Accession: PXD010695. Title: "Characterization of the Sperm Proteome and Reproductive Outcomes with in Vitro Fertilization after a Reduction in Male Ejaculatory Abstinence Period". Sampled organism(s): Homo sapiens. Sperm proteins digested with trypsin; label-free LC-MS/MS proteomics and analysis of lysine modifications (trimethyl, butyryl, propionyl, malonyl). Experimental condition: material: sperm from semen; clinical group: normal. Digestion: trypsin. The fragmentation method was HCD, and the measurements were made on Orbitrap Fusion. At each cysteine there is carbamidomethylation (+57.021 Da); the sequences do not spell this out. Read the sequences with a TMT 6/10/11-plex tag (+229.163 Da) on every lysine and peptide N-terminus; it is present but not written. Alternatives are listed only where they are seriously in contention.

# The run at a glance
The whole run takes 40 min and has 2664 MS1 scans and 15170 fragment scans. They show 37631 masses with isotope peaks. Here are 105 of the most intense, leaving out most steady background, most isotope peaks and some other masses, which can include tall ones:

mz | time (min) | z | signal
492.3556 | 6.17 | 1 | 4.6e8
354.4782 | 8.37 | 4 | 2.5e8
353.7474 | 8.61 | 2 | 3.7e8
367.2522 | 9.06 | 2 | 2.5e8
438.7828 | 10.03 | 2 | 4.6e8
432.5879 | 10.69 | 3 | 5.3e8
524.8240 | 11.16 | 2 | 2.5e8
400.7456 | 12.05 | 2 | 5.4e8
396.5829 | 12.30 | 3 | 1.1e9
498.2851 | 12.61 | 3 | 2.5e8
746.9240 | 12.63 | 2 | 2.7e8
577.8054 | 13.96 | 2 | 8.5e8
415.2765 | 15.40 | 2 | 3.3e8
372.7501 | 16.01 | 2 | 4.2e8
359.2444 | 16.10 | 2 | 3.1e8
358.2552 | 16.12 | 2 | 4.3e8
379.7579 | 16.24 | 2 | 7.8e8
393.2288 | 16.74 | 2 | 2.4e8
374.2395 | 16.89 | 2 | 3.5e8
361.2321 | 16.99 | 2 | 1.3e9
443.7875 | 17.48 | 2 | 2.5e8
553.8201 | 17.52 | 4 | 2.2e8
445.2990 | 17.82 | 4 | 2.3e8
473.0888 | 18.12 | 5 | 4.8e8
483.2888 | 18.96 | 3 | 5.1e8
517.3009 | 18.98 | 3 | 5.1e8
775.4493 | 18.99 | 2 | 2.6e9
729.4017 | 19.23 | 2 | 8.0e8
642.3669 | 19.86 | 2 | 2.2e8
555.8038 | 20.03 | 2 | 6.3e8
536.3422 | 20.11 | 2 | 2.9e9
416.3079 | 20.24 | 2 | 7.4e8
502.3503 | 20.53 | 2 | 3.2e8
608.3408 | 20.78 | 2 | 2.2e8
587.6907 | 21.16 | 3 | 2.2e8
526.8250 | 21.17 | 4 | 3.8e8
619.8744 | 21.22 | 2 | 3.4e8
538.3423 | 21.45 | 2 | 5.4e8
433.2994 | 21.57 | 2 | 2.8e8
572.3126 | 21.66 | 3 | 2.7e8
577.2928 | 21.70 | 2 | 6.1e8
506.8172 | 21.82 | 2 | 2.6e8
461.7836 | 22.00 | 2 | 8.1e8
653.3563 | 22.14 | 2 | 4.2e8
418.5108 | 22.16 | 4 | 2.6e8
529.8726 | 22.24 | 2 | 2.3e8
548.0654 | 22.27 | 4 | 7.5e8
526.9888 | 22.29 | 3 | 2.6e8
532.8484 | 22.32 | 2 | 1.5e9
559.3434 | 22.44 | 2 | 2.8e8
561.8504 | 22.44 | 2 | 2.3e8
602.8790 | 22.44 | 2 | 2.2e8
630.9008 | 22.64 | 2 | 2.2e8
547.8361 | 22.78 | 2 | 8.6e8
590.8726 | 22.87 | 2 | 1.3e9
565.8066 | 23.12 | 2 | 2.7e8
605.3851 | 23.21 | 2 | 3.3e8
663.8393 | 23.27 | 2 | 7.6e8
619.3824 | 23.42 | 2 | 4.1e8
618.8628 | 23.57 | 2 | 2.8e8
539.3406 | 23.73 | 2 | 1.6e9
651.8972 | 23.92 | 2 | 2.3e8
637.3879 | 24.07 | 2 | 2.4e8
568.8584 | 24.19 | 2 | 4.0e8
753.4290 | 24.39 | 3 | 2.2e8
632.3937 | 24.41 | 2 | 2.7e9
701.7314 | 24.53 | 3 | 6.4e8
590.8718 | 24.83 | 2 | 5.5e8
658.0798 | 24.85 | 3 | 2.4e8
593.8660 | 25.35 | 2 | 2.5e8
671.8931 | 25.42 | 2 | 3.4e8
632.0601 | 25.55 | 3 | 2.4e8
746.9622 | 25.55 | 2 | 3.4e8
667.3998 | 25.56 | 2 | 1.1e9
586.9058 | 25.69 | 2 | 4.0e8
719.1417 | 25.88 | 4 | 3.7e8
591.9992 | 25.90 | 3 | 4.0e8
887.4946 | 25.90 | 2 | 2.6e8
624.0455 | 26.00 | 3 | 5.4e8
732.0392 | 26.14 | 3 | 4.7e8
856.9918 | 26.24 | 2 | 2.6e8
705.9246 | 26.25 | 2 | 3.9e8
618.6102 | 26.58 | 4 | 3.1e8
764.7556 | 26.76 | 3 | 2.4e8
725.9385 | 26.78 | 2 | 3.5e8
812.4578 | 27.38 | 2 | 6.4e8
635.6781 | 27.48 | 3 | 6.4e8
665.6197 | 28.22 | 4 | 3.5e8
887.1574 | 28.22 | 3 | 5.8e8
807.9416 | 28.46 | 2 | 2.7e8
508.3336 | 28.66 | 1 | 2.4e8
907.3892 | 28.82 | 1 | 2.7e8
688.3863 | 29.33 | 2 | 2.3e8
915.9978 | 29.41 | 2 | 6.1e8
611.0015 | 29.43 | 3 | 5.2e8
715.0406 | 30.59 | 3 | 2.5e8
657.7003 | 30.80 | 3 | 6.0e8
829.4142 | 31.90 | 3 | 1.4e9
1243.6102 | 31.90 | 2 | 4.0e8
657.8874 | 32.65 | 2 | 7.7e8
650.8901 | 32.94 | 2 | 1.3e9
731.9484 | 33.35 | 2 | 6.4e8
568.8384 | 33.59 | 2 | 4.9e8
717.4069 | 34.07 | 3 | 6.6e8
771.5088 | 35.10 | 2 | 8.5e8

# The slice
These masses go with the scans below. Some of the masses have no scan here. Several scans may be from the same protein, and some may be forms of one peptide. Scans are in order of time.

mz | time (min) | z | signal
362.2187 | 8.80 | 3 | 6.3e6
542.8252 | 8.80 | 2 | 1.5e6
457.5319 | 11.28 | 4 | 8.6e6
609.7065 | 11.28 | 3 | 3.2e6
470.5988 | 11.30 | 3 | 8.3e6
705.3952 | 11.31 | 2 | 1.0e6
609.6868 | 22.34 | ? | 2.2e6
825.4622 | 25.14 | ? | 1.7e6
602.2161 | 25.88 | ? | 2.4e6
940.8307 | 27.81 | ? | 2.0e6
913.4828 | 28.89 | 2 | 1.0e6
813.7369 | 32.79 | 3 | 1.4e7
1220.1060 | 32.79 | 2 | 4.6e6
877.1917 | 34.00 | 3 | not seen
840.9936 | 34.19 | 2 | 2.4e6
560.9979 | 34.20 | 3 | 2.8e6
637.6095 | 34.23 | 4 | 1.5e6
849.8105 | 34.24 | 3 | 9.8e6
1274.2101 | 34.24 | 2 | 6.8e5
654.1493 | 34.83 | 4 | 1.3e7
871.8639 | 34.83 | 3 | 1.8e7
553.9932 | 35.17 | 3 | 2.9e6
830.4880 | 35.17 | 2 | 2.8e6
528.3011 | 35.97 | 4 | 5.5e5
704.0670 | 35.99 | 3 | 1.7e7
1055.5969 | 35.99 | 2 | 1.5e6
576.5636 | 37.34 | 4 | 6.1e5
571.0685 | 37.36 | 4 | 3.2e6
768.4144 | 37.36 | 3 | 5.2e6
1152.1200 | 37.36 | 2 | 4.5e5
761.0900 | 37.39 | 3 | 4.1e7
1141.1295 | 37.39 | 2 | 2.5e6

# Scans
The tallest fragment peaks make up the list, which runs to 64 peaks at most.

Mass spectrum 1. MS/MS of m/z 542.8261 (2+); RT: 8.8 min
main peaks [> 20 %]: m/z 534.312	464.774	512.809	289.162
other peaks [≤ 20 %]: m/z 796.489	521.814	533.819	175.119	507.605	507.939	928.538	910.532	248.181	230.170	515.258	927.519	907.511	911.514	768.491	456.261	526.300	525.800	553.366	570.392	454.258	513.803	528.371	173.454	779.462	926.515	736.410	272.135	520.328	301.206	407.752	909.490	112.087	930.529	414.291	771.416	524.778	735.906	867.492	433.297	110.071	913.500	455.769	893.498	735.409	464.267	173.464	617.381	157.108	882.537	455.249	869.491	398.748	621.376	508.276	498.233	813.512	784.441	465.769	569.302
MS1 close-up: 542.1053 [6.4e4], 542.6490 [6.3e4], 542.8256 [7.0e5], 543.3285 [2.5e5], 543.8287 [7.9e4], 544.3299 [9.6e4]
Candidate: AIRPENR (prob. 0.95)
Fragment annotation: y1 at 175.119 | y2 at 289.162 | y4 at 515.258 | y6 at 784.441 | b1 at 301.206 | b2 at 414.291 | b3 at 570.392 | b5 at 796.489 | b5^2 at 398.748 | b6 at 910.532 | b6^2 at 455.769 | y1-H2O at 157.108 | y2-NH3 at 272.135 | y4-NH3 at 498.233 | b3-NH3 at 553.366 | b5-NH3 at 779.462 | b6-NH3 at 893.498 | a5 at 768.491 | a6 at 882.537 | parent-H2O^2 at 533.819 | parent-NH3^2 at 534.312 | imm(R-NH3) at 112.087 | intact tag at 230.170

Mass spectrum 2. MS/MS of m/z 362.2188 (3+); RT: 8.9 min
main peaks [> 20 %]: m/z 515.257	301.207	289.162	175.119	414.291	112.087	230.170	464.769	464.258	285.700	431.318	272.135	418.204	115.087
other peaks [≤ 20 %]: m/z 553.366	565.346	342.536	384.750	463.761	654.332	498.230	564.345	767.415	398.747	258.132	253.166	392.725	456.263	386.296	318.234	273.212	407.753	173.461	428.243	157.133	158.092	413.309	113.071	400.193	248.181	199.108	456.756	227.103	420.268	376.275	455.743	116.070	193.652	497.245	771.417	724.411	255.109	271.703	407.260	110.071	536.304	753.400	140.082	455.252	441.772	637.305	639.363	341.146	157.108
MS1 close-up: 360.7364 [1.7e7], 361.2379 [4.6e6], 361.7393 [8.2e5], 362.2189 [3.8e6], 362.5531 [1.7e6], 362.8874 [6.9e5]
Same neutral mass as scan 1, in a different charge state and at about the same time. Shared peaks include scan 1's b1, b2, b5^2, y1, y2 and y4.
Candidate: AIRPENR (prob. 0.99)
Fragment annotation: y1 at 175.119 | y2 at 289.162 | y3 at 418.204 | y4 at 515.257 | y4^2 at 258.132 | y6^2 at 392.725 | b1 at 301.207 | b2 at 414.291 | b3^2 at 285.700 | b5^2 at 398.747 | y1-H2O at 157.108 | y1-NH3 at 158.092 | y2-NH3 at 272.135 | y3-H2O at 400.193 | y4-H2O at 497.245 | y4-NH3 at 498.230 | y5-NH3 at 654.332 | y6-NH3 at 767.415 | b3-NH3 at 553.366 | a1 at 273.212 | a2 at 386.296 | PE-CO internal at 199.108 | PE internal at 227.103 | PEN internal at 341.146 | imm(R-NH3) at 112.087 | intact tag at 230.170

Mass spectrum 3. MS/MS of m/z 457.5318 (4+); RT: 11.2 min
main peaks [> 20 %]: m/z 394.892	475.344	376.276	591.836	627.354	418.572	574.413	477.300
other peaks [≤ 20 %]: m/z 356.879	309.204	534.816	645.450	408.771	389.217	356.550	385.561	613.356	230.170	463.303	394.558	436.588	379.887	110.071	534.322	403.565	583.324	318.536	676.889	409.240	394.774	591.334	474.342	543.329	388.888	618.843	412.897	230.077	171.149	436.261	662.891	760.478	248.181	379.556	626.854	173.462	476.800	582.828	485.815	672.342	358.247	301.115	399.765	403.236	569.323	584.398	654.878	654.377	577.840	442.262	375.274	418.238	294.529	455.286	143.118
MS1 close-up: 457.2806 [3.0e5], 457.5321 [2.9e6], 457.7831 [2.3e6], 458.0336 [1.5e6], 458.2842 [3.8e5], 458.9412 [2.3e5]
Candidate: KQTHNN[Deamidated]AVVK (prob. 0.95)
Fragment annotation: y1 at 376.276 | y2 at 475.344 | y3 at 574.413 | y4 at 645.450 | y5 at 760.478 | b2^2 at 358.247 | b3^2 at 408.771 | b4^2 at 477.300 | b4^3 at 318.536 | b5^2 at 534.322 | b5^3 at 356.550 | b6^2 at 591.836 | b6^3 at 394.892 | b7^2 at 627.354 | b7^3 at 418.572 | b8^2 at 676.889 | b3-H2O^2 at 399.765 | b6-H2O^2 at 582.828 | b6-NH3^2 at 583.324 | b7-NH3^2 at 618.843 | NN[Deamidated] internal at 230.077 | NN[Deamidated]A internal at 301.115 | imm(H) at 110.071 | intact tag at 230.170

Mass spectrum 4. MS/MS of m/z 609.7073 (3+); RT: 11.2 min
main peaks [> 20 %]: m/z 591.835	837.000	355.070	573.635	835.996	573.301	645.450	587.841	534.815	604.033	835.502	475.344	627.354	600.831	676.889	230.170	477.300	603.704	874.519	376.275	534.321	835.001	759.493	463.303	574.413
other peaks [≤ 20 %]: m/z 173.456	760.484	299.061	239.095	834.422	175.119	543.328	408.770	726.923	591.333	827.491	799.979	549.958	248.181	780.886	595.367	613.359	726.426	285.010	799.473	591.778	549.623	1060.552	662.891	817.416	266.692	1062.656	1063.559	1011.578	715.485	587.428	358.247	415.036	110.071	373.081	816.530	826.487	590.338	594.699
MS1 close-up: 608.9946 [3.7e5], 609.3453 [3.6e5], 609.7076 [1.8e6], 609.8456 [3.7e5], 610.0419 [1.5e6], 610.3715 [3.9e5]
The same neutral mass as scan 3, in a different charge state and at about the same time. A modification may sit on another residue here, which would move the fragments between the two sites. The peaks in common include scan 3's b4^2, b6^2, b7^2, b8^2, y1, y2, y3 and y4.
Candidate: KQTHN[Deamidated]NAVVK (prob. 0.55) / KQTHNN[Deamidated]AVVK (prob. 0.45)
Fragment annotation for the first candidate: y1 at 376.275 | y2 at 475.344 | y3 at 574.413 | y4 at 645.450 | y5 at 759.493 | y6 at 874.519 | y7 at 1011.578 | b1 at 587.428 | b2 at 715.485 | b2^2 at 358.247 | b3 at 816.530 | b3^2 at 408.770 | b4^2 at 477.300 | b5^2 at 534.815 | b6^2 at 591.835 | b7^2 at 627.354 | b8^2 at 676.889 | b9^2 at 726.426 | parent-H2O^3 at 603.704 | parent-NH3^3 at 604.033 | imm(H) at 110.071 | intact tag at 230.170 | b9^2+i at 726.923

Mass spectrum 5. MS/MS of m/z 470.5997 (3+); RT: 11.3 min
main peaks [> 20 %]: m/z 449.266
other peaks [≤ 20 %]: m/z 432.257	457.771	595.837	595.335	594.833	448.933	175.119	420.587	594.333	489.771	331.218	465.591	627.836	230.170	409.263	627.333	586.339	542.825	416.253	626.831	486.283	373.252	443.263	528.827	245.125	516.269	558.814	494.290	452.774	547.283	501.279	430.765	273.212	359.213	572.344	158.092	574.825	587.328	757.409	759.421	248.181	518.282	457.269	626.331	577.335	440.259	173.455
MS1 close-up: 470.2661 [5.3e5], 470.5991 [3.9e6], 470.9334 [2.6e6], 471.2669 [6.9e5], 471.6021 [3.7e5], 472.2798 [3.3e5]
Candidate: EM[Oxidation]KN[Deamidated]GLSR (prob. 0.90)
Fragment annotation: y1 at 175.119 | y4 at 432.257 | y5 at 547.283 | y6^2 at 452.774 | b1 at 359.213 | b4^2 at 489.771 | b5^2 at 518.282 | b6^2 at 574.825 | y1-NH3 at 158.092 | y2-NH3 at 245.125 | a1 at 331.218 | parent-CH4SO^3 at 449.266 | intact tag at 230.170

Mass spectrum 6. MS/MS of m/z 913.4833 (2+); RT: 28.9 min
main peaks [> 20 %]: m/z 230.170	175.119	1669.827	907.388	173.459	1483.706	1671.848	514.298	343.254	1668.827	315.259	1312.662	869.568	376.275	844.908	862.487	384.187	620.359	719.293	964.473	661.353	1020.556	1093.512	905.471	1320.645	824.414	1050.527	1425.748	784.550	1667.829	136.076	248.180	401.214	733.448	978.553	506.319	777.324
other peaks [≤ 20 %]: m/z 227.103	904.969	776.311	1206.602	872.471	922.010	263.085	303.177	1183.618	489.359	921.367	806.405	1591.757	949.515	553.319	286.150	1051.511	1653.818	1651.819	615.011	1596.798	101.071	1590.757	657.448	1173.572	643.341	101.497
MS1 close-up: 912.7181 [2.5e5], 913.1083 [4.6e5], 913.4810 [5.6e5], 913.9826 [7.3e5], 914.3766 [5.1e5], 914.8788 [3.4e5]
Candidate: IYNLESAYELPER (prob. 0.99)
Fragment annotation: y1 at 175.119 | y3 at 401.214 | y4 at 514.298 | y5 at 643.341 | y6 at 806.405 | y8 at 964.473 | y9 at 1093.512 | y10 at 1206.602 | y11 at 1320.645 | y12 at 1483.706 | b1 at 343.254 | b2 at 506.319 | b3 at 620.359 | b4 at 733.448 | b5 at 862.487 | b6 at 949.515 | b7 at 1020.556 | b8 at 1183.618 | b9 at 1312.662 | b10 at 1425.748 | y2-H2O at 286.150 | y3-NH3 at 384.187 | a1 at 315.259 | parent-NH3^2 at 904.969 | PE internal at 227.103 | imm(Y) at 136.076 | intact tag at 230.170 | parent-NH3^2+i at 905.471
Apparently also in the isolation window: CLASYPEPPGYTFEEVDALGHR [z=3] - y5 at 553.319 | b4 at 661.353 | b5 at 824.414 | y14 at 1590.757

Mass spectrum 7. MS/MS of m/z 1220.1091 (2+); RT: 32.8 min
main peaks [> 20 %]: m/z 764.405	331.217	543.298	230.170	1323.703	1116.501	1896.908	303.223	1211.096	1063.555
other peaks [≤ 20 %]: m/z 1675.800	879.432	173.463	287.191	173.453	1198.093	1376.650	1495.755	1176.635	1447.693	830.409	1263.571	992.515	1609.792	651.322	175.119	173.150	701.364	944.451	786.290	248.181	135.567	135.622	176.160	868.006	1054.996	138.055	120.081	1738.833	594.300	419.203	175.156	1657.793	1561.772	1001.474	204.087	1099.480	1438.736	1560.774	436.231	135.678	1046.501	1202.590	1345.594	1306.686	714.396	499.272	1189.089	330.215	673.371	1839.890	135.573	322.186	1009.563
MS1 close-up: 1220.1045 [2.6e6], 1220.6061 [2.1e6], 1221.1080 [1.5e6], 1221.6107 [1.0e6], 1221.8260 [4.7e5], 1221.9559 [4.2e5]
Candidate: TPDGTENGDFLALDLGGTNFR (prob. 0.99)
Fragment annotation: y1 at 175.119 | y2 at 322.186 | y3 at 436.231 | y5 at 594.300 | y6 at 651.322 | y7 at 764.405 | y8 at 879.432 | y9 at 992.515 | y10 at 1063.555 | y11 at 1176.635 | y12 at 1323.703 | y13 at 1438.736 | y14 at 1495.755 | y15 at 1609.792 | y16 at 1738.833 | y17 at 1839.890 | y18 at 1896.908 | y20^2 at 1054.996 | b1 at 331.217 | b3 at 543.298 | b5 at 701.364 | b6 at 830.409 | b7 at 944.451 | b8 at 1001.474 | b9 at 1116.501 | b10 at 1263.571 | b11 at 1376.650 | b12 at 1447.693 | b13 at 1560.774 | b14 at 1675.800 | y3-NH3 at 419.203 | y12-NH3 at 1306.686 | b9-NH3 at 1099.480 | b14-H2O at 1657.793 | a1 at 303.223 | a5 at 673.371 | parent-H2O^2 at 1211.096 | imm(F) at 120.081 | intact tag at 230.170 | b13+i at 1561.772

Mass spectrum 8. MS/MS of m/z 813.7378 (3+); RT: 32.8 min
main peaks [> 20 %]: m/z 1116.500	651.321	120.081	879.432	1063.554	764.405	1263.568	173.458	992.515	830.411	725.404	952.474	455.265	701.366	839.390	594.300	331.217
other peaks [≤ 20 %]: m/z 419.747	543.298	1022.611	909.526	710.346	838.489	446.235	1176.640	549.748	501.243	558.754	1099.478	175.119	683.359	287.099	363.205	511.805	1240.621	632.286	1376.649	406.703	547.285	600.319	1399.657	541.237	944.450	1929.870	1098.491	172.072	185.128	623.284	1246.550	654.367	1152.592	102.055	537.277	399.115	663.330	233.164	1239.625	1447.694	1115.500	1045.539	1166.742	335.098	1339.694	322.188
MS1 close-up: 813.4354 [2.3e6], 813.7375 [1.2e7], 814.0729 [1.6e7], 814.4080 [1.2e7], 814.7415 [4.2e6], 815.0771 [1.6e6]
The same neutral mass as scan 7, at another charge and at about the same time. Shared peaks include that scan's y2, y5, y6, y7, y8, y9, y10 and y11.
Candidate: TPDGTENGDFLALDLGGTNFR (prob. 0.99)
Fragment annotation: y1 at 175.119 | y2 at 322.188 | y4 at 537.277 | y5 at 594.300 | y6 at 651.321 | y7 at 764.405 | y8 at 879.432 | y9 at 992.515 | y10 at 1063.554 | y11 at 1176.640 | b1 at 331.217 | b3 at 543.298 | b4 at 600.319 | b5 at 701.366 | b6 at 830.411 | b7 at 944.450 | b9 at 1116.500 | b10 at 1263.568 | b11 at 1376.649 | b12 at 1447.694 | y10-H2O at 1045.539 | b5-H2O at 683.359 | b9-H2O at 1098.491 | b9-NH3 at 1099.478 | b10-NH3 at 1246.550 | NG internal at 172.072 | LA internal at 185.128 | NGD internal at 287.099 | imm(E) at 102.055 | imm(F) at 120.081

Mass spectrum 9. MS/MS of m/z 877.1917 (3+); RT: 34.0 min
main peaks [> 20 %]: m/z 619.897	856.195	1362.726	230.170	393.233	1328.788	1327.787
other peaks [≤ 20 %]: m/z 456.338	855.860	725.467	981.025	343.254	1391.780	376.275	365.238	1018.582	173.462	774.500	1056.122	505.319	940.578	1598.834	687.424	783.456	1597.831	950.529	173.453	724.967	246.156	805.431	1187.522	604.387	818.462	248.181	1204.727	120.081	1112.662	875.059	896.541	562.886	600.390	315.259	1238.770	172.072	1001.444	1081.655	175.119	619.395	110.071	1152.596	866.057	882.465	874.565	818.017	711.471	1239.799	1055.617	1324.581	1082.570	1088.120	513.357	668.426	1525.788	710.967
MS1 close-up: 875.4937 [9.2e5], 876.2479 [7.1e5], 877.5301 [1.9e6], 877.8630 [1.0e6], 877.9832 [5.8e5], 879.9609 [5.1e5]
Candidate: ILPNKVDPLVSLMM[Oxidation]VEK (prob. 0.55) / ILPNKVDPLVSLM[Oxidation]MVEK (prob. 0.40)
Fragment annotation for the first candidate: y1 at 376.275 | y2 at 505.319 | y3 at 604.387 | y5 at 882.465 | y7 at 1082.570 | y10 at 1391.780 | b1 at 343.254 | b2 at 456.338 | b7^2 at 619.897 | b8^2 at 668.426 | b9^2 at 724.967 | b10^2 at 774.500 | b11^2 at 818.017 | b12^2 at 874.565 | y4-CH4SO at 687.424 | y5-CH4SO at 818.462 | y7-CH4SO at 1018.582 | y10-CH4SO at 1327.787 | a1 at 315.259 | parent-CH4SO^3 at 855.860 | PNKVD internal at 783.456 | intact tag at 230.170 | b12^2+i at 875.059 | y10-CH4SO+i at 1328.788

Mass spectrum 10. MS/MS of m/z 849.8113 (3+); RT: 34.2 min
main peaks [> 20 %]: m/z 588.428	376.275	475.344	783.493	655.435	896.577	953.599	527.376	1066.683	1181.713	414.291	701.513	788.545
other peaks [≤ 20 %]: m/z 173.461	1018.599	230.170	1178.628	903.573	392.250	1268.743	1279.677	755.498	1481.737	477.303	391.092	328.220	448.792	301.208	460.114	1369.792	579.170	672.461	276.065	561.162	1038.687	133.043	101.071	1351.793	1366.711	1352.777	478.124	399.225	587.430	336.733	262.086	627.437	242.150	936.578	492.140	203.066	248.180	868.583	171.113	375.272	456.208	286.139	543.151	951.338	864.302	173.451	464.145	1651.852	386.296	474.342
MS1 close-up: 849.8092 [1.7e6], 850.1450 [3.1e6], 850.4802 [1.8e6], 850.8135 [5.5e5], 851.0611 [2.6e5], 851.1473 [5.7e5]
Candidate: AILQQLGLN[Deamidated]STCDDSILVK (prob. 0.99)
Fragment annotation: y1 at 376.275 | y2 at 475.344 | y3 at 588.428 | y4 at 701.513 | y5 at 788.545 | y6 at 903.573 | y7 at 1018.599 | y8 at 1178.628 | y9 at 1279.677 | y10 at 1366.711 | y11 at 1481.737 | y13 at 1651.852 | b1 at 301.208 | b2 at 414.291 | b3 at 527.376 | b4 at 655.435 | b5 at 783.493 | b6 at 896.577 | b7 at 953.599 | b8 at 1066.683 | b9 at 1181.713 | b10 at 1268.743 | b11 at 1369.792 | b7-NH3 at 936.578 | a2 at 386.296 | a4 at 627.437 | a5 at 755.498 | a6 at 868.583 | a8 at 1038.687 | LG internal at 171.113 | N[Deamidated]S internal at 203.066 | LQ internal at 242.150 | TC internal at 262.086 | CD internal at 276.065 | GLN[Deamidated] internal at 286.139 | CDD internal at 391.092 | LGLN[Deamidated] internal at 399.225 | N[Deamidated]STC internal at 464.145 | CDDS internal at 478.124 | TCDD internal at 492.140 | imm(Q) at 101.071 | imm(C(cam)) at 133.043 | intact tag at 230.170

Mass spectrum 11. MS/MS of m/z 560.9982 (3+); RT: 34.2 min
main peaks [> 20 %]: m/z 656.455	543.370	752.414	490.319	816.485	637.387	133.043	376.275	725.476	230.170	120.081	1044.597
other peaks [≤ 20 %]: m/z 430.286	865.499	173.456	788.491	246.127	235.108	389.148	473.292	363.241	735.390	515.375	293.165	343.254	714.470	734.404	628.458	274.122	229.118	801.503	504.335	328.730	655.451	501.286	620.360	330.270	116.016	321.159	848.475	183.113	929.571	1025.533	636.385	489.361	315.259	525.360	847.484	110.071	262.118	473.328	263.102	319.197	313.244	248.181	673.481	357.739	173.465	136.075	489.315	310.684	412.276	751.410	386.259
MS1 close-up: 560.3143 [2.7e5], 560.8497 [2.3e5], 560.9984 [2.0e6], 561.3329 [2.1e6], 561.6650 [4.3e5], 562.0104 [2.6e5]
Candidate: LSLLCIDFNK (prob. 0.99)
Fragment annotation: y1 at 376.275 | y2 at 490.319 | y3 at 637.387 | y3^2 at 319.197 | y4 at 752.414 | y5 at 865.499 | y6 at 1025.533 | b1 at 343.254 | b2 at 430.286 | b3 at 543.370 | b4 at 656.455 | b5 at 816.485 | b6 at 929.571 | b7 at 1044.597 | y2-NH3 at 473.292 | y3-NH3 at 620.360 | y3-NH3^2 at 310.684 | y4-H2O at 734.404 | y4-NH3 at 735.390 | y5-H2O at 847.484 | y5-NH3 at 848.475 | b2-H2O at 412.276 | b3-H2O at 525.360 | a1 at 315.259 | a3 at 515.375 | a4 at 628.458 | a5 at 788.491 | ID internal at 229.118 | DF-CO internal at 235.108 | LC-CO internal at 246.127 | FN internal at 262.118 | DF internal at 263.102 | LC internal at 274.122 | CID internal at 389.148 | imm(F) at 120.081 | imm(C(cam)) at 133.043 | intact tag at 230.170

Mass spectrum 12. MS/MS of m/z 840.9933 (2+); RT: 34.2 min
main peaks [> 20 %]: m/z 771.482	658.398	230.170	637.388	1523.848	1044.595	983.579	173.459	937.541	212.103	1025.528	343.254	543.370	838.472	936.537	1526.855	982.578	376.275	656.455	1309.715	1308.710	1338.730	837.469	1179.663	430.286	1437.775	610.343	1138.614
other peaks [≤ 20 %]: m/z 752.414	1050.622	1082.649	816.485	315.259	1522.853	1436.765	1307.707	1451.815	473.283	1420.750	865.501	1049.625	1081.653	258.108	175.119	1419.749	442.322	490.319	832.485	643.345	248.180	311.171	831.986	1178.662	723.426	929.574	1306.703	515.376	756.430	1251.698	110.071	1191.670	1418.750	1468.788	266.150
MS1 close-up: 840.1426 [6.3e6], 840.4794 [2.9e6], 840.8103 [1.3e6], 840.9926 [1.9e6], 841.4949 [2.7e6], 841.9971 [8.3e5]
Same neutral mass as scan 11, in a different charge state and at about the same time. The peaks in common include scan 11's b6, b7, y1, y2, y3, y4, y5 and y6.
Candidate: LSLLCIDFNK (prob. 0.99)
Fragment annotation: y1 at 376.275 | y2 at 490.319 | y3 at 637.388 | y4 at 752.414 | y5 at 865.501 | y6 at 1025.528 | y7 at 1138.614 | y8 at 1251.698 | y9 at 1338.730 | b1 at 343.254 | b2 at 430.286 | b3 at 543.370 | b4 at 656.455 | b5 at 816.485 | b6 at 929.574 | b7 at 1044.595 | b8 at 1191.670 | a1 at 315.259 | a3 at 515.376 | parent-H2O^2 at 831.986 | parent-NH3^2 at 832.485 | intact tag at 230.170
Apparently also in the isolation window: LVTDLPNVQEEIVNIHNALR [z=3] - y1 at 175.119 | b2 at 442.322 | y4 at 473.283 | y5 at 610.343 | b4 at 658.398 | y6 at 723.426 | b5 at 771.482 | y7 at 837.469 | y8 at 936.537 | b7 at 982.578 | y9 at 1049.625 | b8 at 1081.653 | y10 at 1178.662 | y11 at 1307.707

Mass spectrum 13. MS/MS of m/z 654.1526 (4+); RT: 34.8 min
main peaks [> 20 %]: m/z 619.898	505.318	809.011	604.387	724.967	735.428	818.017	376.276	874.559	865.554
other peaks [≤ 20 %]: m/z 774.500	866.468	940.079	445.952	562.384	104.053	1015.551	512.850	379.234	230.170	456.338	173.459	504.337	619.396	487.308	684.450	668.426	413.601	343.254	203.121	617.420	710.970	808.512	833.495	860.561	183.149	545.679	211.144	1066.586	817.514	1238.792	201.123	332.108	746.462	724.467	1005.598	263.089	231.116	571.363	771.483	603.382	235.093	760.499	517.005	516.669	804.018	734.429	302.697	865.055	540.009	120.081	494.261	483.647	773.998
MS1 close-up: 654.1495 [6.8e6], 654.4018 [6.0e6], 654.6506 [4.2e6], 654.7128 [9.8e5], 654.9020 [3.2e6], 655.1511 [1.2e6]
Candidate: ILPNKVDPLVSLMMVEK (prob. 0.90)
Fragment annotation: y1 at 376.276 | y2 at 505.318 | y3 at 604.387 | y3^2 at 302.697 | y4 at 735.428 | y5 at 866.468 | y7 at 1066.586 | b1 at 343.254 | b2 at 456.338 | b5^2 at 512.850 | b6^2 at 562.384 | b7 at 1238.792 | b7^2 at 619.898 | b8^2 at 668.426 | b9^2 at 724.967 | b10^2 at 774.500 | b11^2 at 818.017 | b12^2 at 874.559 | b13^2 at 940.079 | b14^2 at 1005.598 | y2-H2O at 487.308 | b5-NH3^2 at 504.337 | b11-H2O^2 at 809.011 | b12-H2O^2 at 865.554 | LP-CO internal at 183.149 | SL internal at 201.123 | MV-CO internal at 203.121 | LP internal at 211.144 | MV internal at 231.116 | MM-CO internal at 235.093 | MM internal at 263.089 | imm(M) at 104.053 | intact tag at 230.170
Apparently also in the isolation window: LDIISEDISELQK [z=3] - b3 at 571.363 | y3 at 617.420 | b4 at 684.450 | y4 at 746.462 | b5 at 771.483 | y5 at 833.495 | b7 at 1015.551

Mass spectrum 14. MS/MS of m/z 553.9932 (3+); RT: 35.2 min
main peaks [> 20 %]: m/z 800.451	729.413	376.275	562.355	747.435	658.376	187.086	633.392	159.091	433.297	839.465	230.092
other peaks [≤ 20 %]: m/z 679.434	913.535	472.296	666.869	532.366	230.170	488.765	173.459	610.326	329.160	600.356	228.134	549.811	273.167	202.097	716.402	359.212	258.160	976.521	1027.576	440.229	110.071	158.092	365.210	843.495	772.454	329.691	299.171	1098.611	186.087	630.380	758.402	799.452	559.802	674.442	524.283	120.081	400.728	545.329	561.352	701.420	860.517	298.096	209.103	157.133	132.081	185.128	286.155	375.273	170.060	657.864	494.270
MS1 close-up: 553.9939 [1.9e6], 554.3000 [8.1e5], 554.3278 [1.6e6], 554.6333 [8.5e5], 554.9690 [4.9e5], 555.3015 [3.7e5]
Candidate: ELWAALNAWK (prob. 0.99)
Fragment annotation: y1 at 376.275 | y2 at 562.355 | y3 at 633.392 | y4 at 747.435 | y5 at 860.517 | b1 at 359.212 | b2 at 472.296 | b3 at 658.376 | b4 at 729.413 | b5 at 800.451 | b6 at 913.535 | b7 at 1027.576 | b8 at 1098.611 | y2-NH3 at 545.329 | y2-NH3^2 at 273.167 | y5-NH3 at 843.495 | a3 at 630.380 | a4 at 701.420 | a5 at 772.454 | AL-CO internal at 157.133 | NA-CO internal at 158.092 | AL internal at 185.128 | NA internal at 186.087 | LN internal at 228.134 | ALN internal at 299.171 | WAA internal at 329.160 | imm(W) at 159.091 | intact tag at 230.170

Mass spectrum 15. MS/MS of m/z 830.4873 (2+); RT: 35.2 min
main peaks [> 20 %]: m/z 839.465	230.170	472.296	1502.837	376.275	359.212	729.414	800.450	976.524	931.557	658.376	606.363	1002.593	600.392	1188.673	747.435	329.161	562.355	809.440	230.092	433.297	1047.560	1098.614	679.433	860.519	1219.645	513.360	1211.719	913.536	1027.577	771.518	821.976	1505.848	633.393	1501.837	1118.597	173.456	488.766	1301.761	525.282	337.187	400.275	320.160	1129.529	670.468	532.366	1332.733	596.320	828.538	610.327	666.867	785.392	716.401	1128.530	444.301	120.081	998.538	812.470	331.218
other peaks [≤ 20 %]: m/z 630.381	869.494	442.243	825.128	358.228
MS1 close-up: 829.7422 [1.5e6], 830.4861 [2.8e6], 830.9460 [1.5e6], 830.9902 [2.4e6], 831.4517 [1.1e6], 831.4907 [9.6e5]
The same neutral mass as scan 14, in a different charge state and at about the same time. Shared peaks include that scan's b6, b7, b8, y1, y2, y3, y4 and y5.
Candidate: ELWAALNAWK (prob. 0.99)
Fragment annotation: y1 at 376.275 | y2 at 562.355 | y3 at 633.393 | y4 at 747.435 | y5 at 860.519 | y6 at 931.557 | y7 at 1002.593 | y8 at 1188.673 | y9 at 1301.761 | b1 at 359.212 | b2 at 472.296 | b3 at 658.376 | b4 at 729.414 | b5 at 800.450 | b6 at 913.536 | b7 at 1027.577 | b8 at 1098.614 | a1 at 331.218 | a2 at 444.301 | a3 at 630.381 | parent-NH3^2 at 821.976 | WAA internal at 329.161 | LWAA internal at 442.243 | intact tag at 230.170
Apparently also in the isolation window: AVISPDGECSIDDLSFYVNR [z=3] - b2 at 400.275 | b3 at 513.360 | b4 at 600.392 | y6 at 785.392 | b6 at 812.470 | b7 at 869.494 | b8 at 998.538 | y9 at 1128.530

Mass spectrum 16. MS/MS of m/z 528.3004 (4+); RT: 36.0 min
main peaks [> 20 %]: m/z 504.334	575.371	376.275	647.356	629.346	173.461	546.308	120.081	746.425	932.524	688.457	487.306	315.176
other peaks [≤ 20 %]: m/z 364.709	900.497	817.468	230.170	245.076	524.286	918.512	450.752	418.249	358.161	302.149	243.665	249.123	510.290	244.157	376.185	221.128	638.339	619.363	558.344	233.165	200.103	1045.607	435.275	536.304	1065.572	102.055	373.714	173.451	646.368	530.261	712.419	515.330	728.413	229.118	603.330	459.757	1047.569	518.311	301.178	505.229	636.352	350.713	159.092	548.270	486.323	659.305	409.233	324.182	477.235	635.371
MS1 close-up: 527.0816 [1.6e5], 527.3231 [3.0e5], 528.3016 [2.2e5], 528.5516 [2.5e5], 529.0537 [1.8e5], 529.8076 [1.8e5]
Candidate: TSQTVATFLDELAQK (prob. 0.99)
Fragment annotation: y1 at 376.275 | y2 at 504.334 | y3 at 575.371 | y4 at 688.457 | y6 at 932.524 | y7 at 1045.607 | b2 at 418.249 | b3 at 546.308 | b4 at 647.356 | b5 at 746.425 | b6 at 817.468 | b7 at 918.512 | b8 at 1065.572 | y2-H2O at 486.323 | y2-NH3 at 487.306 | y2-NH3^2 at 244.157 | y3-NH3 at 558.344 | b4-H2O at 629.346 | b5-H2O at 728.413 | b7-H2O at 900.497 | b8-H2O at 1047.569 | a3 at 518.311 | a4 at 619.363 | AQ internal at 200.103 | TF-CO internal at 221.128 | LD internal at 229.118 | DE internal at 245.076 | TF internal at 249.123 | LDE internal at 358.161 | FLD internal at 376.185 | TFLD internal at 477.235 | FLDE internal at 505.229 | imm(E) at 102.055 | imm(F) at 120.081 | intact tag at 230.170

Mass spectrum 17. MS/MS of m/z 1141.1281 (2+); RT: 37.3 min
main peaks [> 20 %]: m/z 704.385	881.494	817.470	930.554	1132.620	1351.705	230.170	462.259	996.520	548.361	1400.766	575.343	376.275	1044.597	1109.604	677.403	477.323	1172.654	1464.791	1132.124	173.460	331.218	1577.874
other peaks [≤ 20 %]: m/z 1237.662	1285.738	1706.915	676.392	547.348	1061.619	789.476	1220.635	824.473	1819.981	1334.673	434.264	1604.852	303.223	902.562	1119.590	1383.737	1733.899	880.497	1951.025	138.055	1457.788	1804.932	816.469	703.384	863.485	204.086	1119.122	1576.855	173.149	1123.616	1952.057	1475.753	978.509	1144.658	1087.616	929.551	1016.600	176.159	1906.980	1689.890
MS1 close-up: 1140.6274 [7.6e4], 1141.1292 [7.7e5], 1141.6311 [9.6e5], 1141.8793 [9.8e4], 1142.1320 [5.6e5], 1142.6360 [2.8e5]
Candidate: TMLELLNQLDGFEATK (prob. 0.99)
Fragment annotation: y1 at 376.275 | y2 at 477.323 | y3 at 548.361 | y4 at 677.403 | y5 at 824.473 | y6 at 881.494 | y7 at 996.520 | y8 at 1109.604 | y9 at 1237.662 | y10 at 1351.705 | y11 at 1464.791 | y12 at 1577.874 | y13 at 1706.915 | y15 at 1951.025 | b1 at 331.218 | b2 at 462.259 | b3 at 575.343 | b4 at 704.385 | b5 at 817.470 | b6 at 930.554 | b7 at 1044.597 | b8 at 1172.654 | b9 at 1285.738 | b10 at 1400.766 | b11 at 1457.788 | b12 at 1604.852 | b13 at 1733.899 | b14 at 1804.932 | y6-H2O at 863.485 | y7-H2O at 978.509 | y9-NH3 at 1220.635 | y10-NH3 at 1334.673 | y13-NH3 at 1689.890 | b10-NH3 at 1383.737 | a1 at 303.223 | a2 at 434.264 | a3 at 547.348 | a4 at 676.392 | a5 at 789.476 | a6 at 902.562 | a7 at 1016.600 | a8 at 1144.658 | a12 at 1576.855 | parent-H2O^2 at 1132.124 | parent-NH3^2 at 1132.620 | intact tag at 230.170

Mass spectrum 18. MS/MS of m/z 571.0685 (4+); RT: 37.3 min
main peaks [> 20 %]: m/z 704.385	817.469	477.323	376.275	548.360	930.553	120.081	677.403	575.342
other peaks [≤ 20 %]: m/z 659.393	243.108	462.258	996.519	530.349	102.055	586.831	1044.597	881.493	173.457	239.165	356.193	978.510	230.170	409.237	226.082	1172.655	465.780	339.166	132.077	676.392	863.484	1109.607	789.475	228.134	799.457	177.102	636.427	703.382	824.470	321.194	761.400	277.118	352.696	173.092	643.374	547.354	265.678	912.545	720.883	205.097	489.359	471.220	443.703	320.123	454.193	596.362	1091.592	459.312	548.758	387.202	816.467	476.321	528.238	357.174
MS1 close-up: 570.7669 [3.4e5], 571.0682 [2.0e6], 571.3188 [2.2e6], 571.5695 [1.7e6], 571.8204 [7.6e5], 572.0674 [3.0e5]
The same neutral mass as scan 17, at another charge and at about the same time. The peaks in common include scan 17's y1, y2, y3, y4, y5, y6, y7 and y8.
Candidate: TMLELLNQLDGFEATK (prob. 0.99)
Fragment annotation: y1 at 376.275 | y2 at 477.323 | y2^2 at 239.165 | y3 at 548.360 | y4 at 677.403 | y5 at 824.470 | y6 at 881.493 | y7 at 996.519 | y8 at 1109.607 | b2 at 462.258 | b3 at 575.342 | b4 at 704.385 | b5 at 817.469 | b6 at 930.553 | b7 at 1044.597 | b8 at 1172.655 | y2-H2O at 459.312 | y3-H2O at 530.349 | y3-H2O^2 at 265.678 | y4-H2O at 659.393 | y6-H2O at 863.484 | y7-H2O at 978.510 | y8-H2O at 1091.592 | b5-H2O at 799.457 | b6-H2O at 912.545 | a4 at 676.392 | a5 at 789.475 | AT internal at 173.092 | GF-CO internal at 177.102 | GF internal at 205.097 | LN internal at 228.134 | NQ internal at 243.108 | FE internal at 277.118 | DGF internal at 320.123 | LNQ internal at 356.193 | QLD internal at 357.174 | NQLD internal at 471.220 | imm(E) at 102.055 | imm(F) at 120.081 | intact tag at 230.170

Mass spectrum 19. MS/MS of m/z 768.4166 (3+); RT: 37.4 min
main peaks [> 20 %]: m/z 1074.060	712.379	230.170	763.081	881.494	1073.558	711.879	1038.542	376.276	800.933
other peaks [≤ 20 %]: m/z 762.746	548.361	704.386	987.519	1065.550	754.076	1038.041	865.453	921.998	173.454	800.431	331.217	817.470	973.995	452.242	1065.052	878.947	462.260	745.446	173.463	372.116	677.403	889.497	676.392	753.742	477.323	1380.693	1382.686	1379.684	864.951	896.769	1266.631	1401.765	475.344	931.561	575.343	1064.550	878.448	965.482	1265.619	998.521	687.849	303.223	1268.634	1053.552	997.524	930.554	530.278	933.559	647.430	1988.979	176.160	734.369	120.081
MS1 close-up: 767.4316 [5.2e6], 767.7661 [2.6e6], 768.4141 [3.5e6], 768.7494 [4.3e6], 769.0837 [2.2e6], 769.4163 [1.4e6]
Relative to scan 18, this peptide measures about 21.98 Da heavier. Shared peaks include scan 18's b4, b5, b6, y1, y2, y3, y4 and y6.
Candidate: TMLELLNQLDGFEATK and a sodium ion in place of a proton (+21.982 Da), position not fixed by the fragments (prob. 0.90)
Fragment annotation: y1 at 376.276 | y2 at 477.323 | y3 at 548.361 | y4 at 677.403 | y6 at 881.494 | y12^2 at 800.431 | y13^2 at 864.951 | b1 at 331.217 | b2 at 462.260 | b3 at 575.343 | b4 at 704.386 | b5 at 817.470 | b6 at 930.554 | a1 at 303.223 | a4 at 676.392 | parent-NH3^3 at 762.746 | imm(F) at 120.081 | intact tag at 230.170 | parent-NH3^3+i at 763.081 | y12^2+i at 800.933 | y13^2+i at 865.453

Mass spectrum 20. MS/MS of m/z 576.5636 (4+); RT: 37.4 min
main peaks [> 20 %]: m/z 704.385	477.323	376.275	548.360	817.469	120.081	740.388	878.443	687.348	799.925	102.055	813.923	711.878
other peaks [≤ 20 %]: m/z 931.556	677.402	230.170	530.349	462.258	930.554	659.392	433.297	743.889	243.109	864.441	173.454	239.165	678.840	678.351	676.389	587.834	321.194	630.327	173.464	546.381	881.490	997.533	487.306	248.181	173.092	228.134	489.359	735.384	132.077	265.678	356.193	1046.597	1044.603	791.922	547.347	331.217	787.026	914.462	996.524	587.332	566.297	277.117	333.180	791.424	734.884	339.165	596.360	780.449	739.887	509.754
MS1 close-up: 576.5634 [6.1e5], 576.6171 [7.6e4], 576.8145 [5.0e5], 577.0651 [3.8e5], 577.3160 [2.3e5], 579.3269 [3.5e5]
Same neutral mass as scan 19, at another charge and at about the same time. Recurring here: scan 19's b4, b5, b6, y1, y2, y3, y4 and y6.
Candidate: TMLELLNQLDGFEATK with a sodium ion in place of a proton (+21.982 Da); the site is not settled (prob. 0.90)
Fragment annotation: y1 at 376.275 | y2 at 477.323 | y2^2 at 239.165 | y3 at 548.360 | y4 at 677.402 | y6 at 881.490 | y7^2 at 509.754 | y8^2 at 566.297 | y9^2 at 630.327 | y10^2 at 687.348 | y11^2 at 743.889 | b1 at 331.217 | b2 at 462.258 | b4 at 704.385 | b5 at 817.469 | b6 at 930.554 | b7 at 1044.603 | y3-H2O at 530.349 | y3-H2O^2 at 265.678 | y4-H2O at 659.392 | y10-NH3^2 at 678.840 | y11-H2O^2 at 734.884 | y12-H2O^2 at 791.424 | y12-NH3^2 at 791.922 | a3 at 547.347 | a4 at 676.389 | AT internal at 173.092 | LN internal at 228.134 | NQ internal at 243.109 | FE internal at 277.117 | LNQ internal at 356.193 | imm(E) at 102.055 | imm(F) at 120.081 | intact tag at 230.170 | y11-H2O^2+i at 735.384 | b6+i at 931.556

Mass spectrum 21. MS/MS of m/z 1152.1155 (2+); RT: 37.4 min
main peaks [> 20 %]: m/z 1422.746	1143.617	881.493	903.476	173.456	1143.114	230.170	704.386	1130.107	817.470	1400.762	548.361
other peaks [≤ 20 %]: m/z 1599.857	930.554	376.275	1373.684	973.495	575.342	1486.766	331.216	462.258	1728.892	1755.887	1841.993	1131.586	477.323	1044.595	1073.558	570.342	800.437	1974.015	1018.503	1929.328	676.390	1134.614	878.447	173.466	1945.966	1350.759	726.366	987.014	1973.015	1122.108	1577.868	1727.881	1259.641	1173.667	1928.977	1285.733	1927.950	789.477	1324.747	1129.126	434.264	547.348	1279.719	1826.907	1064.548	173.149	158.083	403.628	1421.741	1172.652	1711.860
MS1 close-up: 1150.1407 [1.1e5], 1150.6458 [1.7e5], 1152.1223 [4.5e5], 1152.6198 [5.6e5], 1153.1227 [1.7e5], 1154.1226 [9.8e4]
Same neutral mass as scan 20, in a different charge state and at about the same time. Shared peaks include that scan's b4, b5, b6, b7, y1, y2, y3 and y6.
Candidate: TMLELLNQLDGFEATK with a sodium ion in place of a proton (+21.982 Da); the site is not settled (prob. 0.90)
Fragment annotation: y1 at 376.275 | y2 at 477.323 | y3 at 548.361 | y6 at 881.493 | y7 at 1018.503 | y8 at 1131.586 | y9 at 1259.641 | y10 at 1373.684 | y11 at 1486.766 | y12 at 1599.857 | y12^2 at 800.437 | y13 at 1728.892 | y14 at 1841.993 | y15 at 1973.015 | y15^2 at 987.014 | b1 at 331.216 | b2 at 462.258 | b3 at 575.342 | b4 at 704.386 | b5 at 817.470 | b6 at 930.554 | b7 at 1044.595 | b8 at 1172.652 | b9 at 1285.733 | b10 at 1422.746 | b13 at 1755.887 | b14 at 1826.907 | b15 at 1927.950 | y13-NH3 at 1711.860 | a2 at 434.264 | a3 at 547.348 | a4 at 676.390 | a5 at 789.477 | a13 at 1727.881 | parent-H2O^2 at 1143.114 | parent-NH3^2 at 1143.617 | intact tag at 230.170 | y15+i at 1974.015

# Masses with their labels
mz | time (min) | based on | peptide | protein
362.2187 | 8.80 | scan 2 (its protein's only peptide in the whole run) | AIRPENR | EMD (rests on one peptide)
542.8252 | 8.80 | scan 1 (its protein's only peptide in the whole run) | AIRPENR | EMD (rests on one peptide)
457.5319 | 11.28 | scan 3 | KQTHNN[Deamidated]AVVK | HK1
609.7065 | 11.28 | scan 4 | KQTHN[Deamidated]NAVVK (site uncertain) | HK1
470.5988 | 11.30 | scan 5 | EM[Oxidation]KN[Deamidated]GLSR | HK1
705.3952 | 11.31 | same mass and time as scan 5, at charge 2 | EM[Oxidation]KN[Deamidated]GLSR | HK1
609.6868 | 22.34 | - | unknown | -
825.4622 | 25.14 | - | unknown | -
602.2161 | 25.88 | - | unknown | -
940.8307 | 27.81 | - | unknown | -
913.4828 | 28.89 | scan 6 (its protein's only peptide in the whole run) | IYNLESAYELPER | CATSPERG (rests on one peptide)
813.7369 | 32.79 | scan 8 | TPDGTENGDFLALDLGGTNFR | HK1
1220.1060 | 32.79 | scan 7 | TPDGTENGDFLALDLGGTNFR | HK1
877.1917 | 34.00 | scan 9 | ILPNKVDPLVSLMM[Oxidation]VEK (site uncertain) | PSMC5
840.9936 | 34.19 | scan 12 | LSLLCIDFNK | THOP1
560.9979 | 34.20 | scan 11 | LSLLCIDFNK | THOP1
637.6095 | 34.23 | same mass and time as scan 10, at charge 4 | AILQQLGLN[Deamidated]STCDDSILVK | HK1
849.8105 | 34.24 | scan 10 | AILQQLGLN[Deamidated]STCDDSILVK | HK1
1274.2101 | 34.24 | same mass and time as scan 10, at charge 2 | AILQQLGLN[Deamidated]STCDDSILVK | HK1
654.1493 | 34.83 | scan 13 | ILPNKVDPLVSLMMVEK | PSMC5
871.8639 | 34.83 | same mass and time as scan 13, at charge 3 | ILPNKVDPLVSLMMVEK | PSMC5
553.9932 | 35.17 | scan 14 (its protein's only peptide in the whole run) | ELWAALNAWK | GCA (rests on one peptide)
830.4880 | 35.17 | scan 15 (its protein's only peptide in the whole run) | ELWAALNAWK | GCA (rests on one peptide)
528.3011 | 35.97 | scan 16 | TSQTVATFLDELAQK | THOP1
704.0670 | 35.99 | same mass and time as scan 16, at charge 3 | TSQTVATFLDELAQK | THOP1
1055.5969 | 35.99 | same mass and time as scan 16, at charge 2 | TSQTVATFLDELAQK | THOP1
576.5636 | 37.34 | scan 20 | TMLELLNQLDGFEATK with a sodium ion in place of a proton (+21.982 Da); the site is not settled | PSMC5
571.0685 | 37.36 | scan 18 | TMLELLNQLDGFEATK | PSMC5
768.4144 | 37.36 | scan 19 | TMLELLNQLDGFEATK + a sodium ion in place of a proton (+21.982 Da) (site open) | PSMC5
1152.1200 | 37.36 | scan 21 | TMLELLNQLDGFEATK + a sodium ion in place of a proton (+21.982 Da) (site open) | PSMC5
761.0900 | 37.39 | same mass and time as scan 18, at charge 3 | TMLELLNQLDGFEATK | PSMC5
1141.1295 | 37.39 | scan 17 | TMLELLNQLDGFEATK | PSMC5

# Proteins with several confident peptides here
- Scans 3, 4, 5, 7, 8 and 10: 4 peptides of Hexokinase-1 (HK1, P19367). These scans cover residues 46-53, 501-510, 519-539 and 802-820 of its 917 residues.
- Scans 9, 13, 17, 18, 19, 20 and 21: 2 peptides of 26S proteasome regulatory subunit 8 (PSMC5, P62195). These scans cover residues 126-142 and 272-287 of its 406 residues.
- Scans 11, 12 and 16: 2 peptides of Thimet oligopeptidase (THOP1, P52888). These scans cover residues 171-180 and 287-301 of its 689 residues.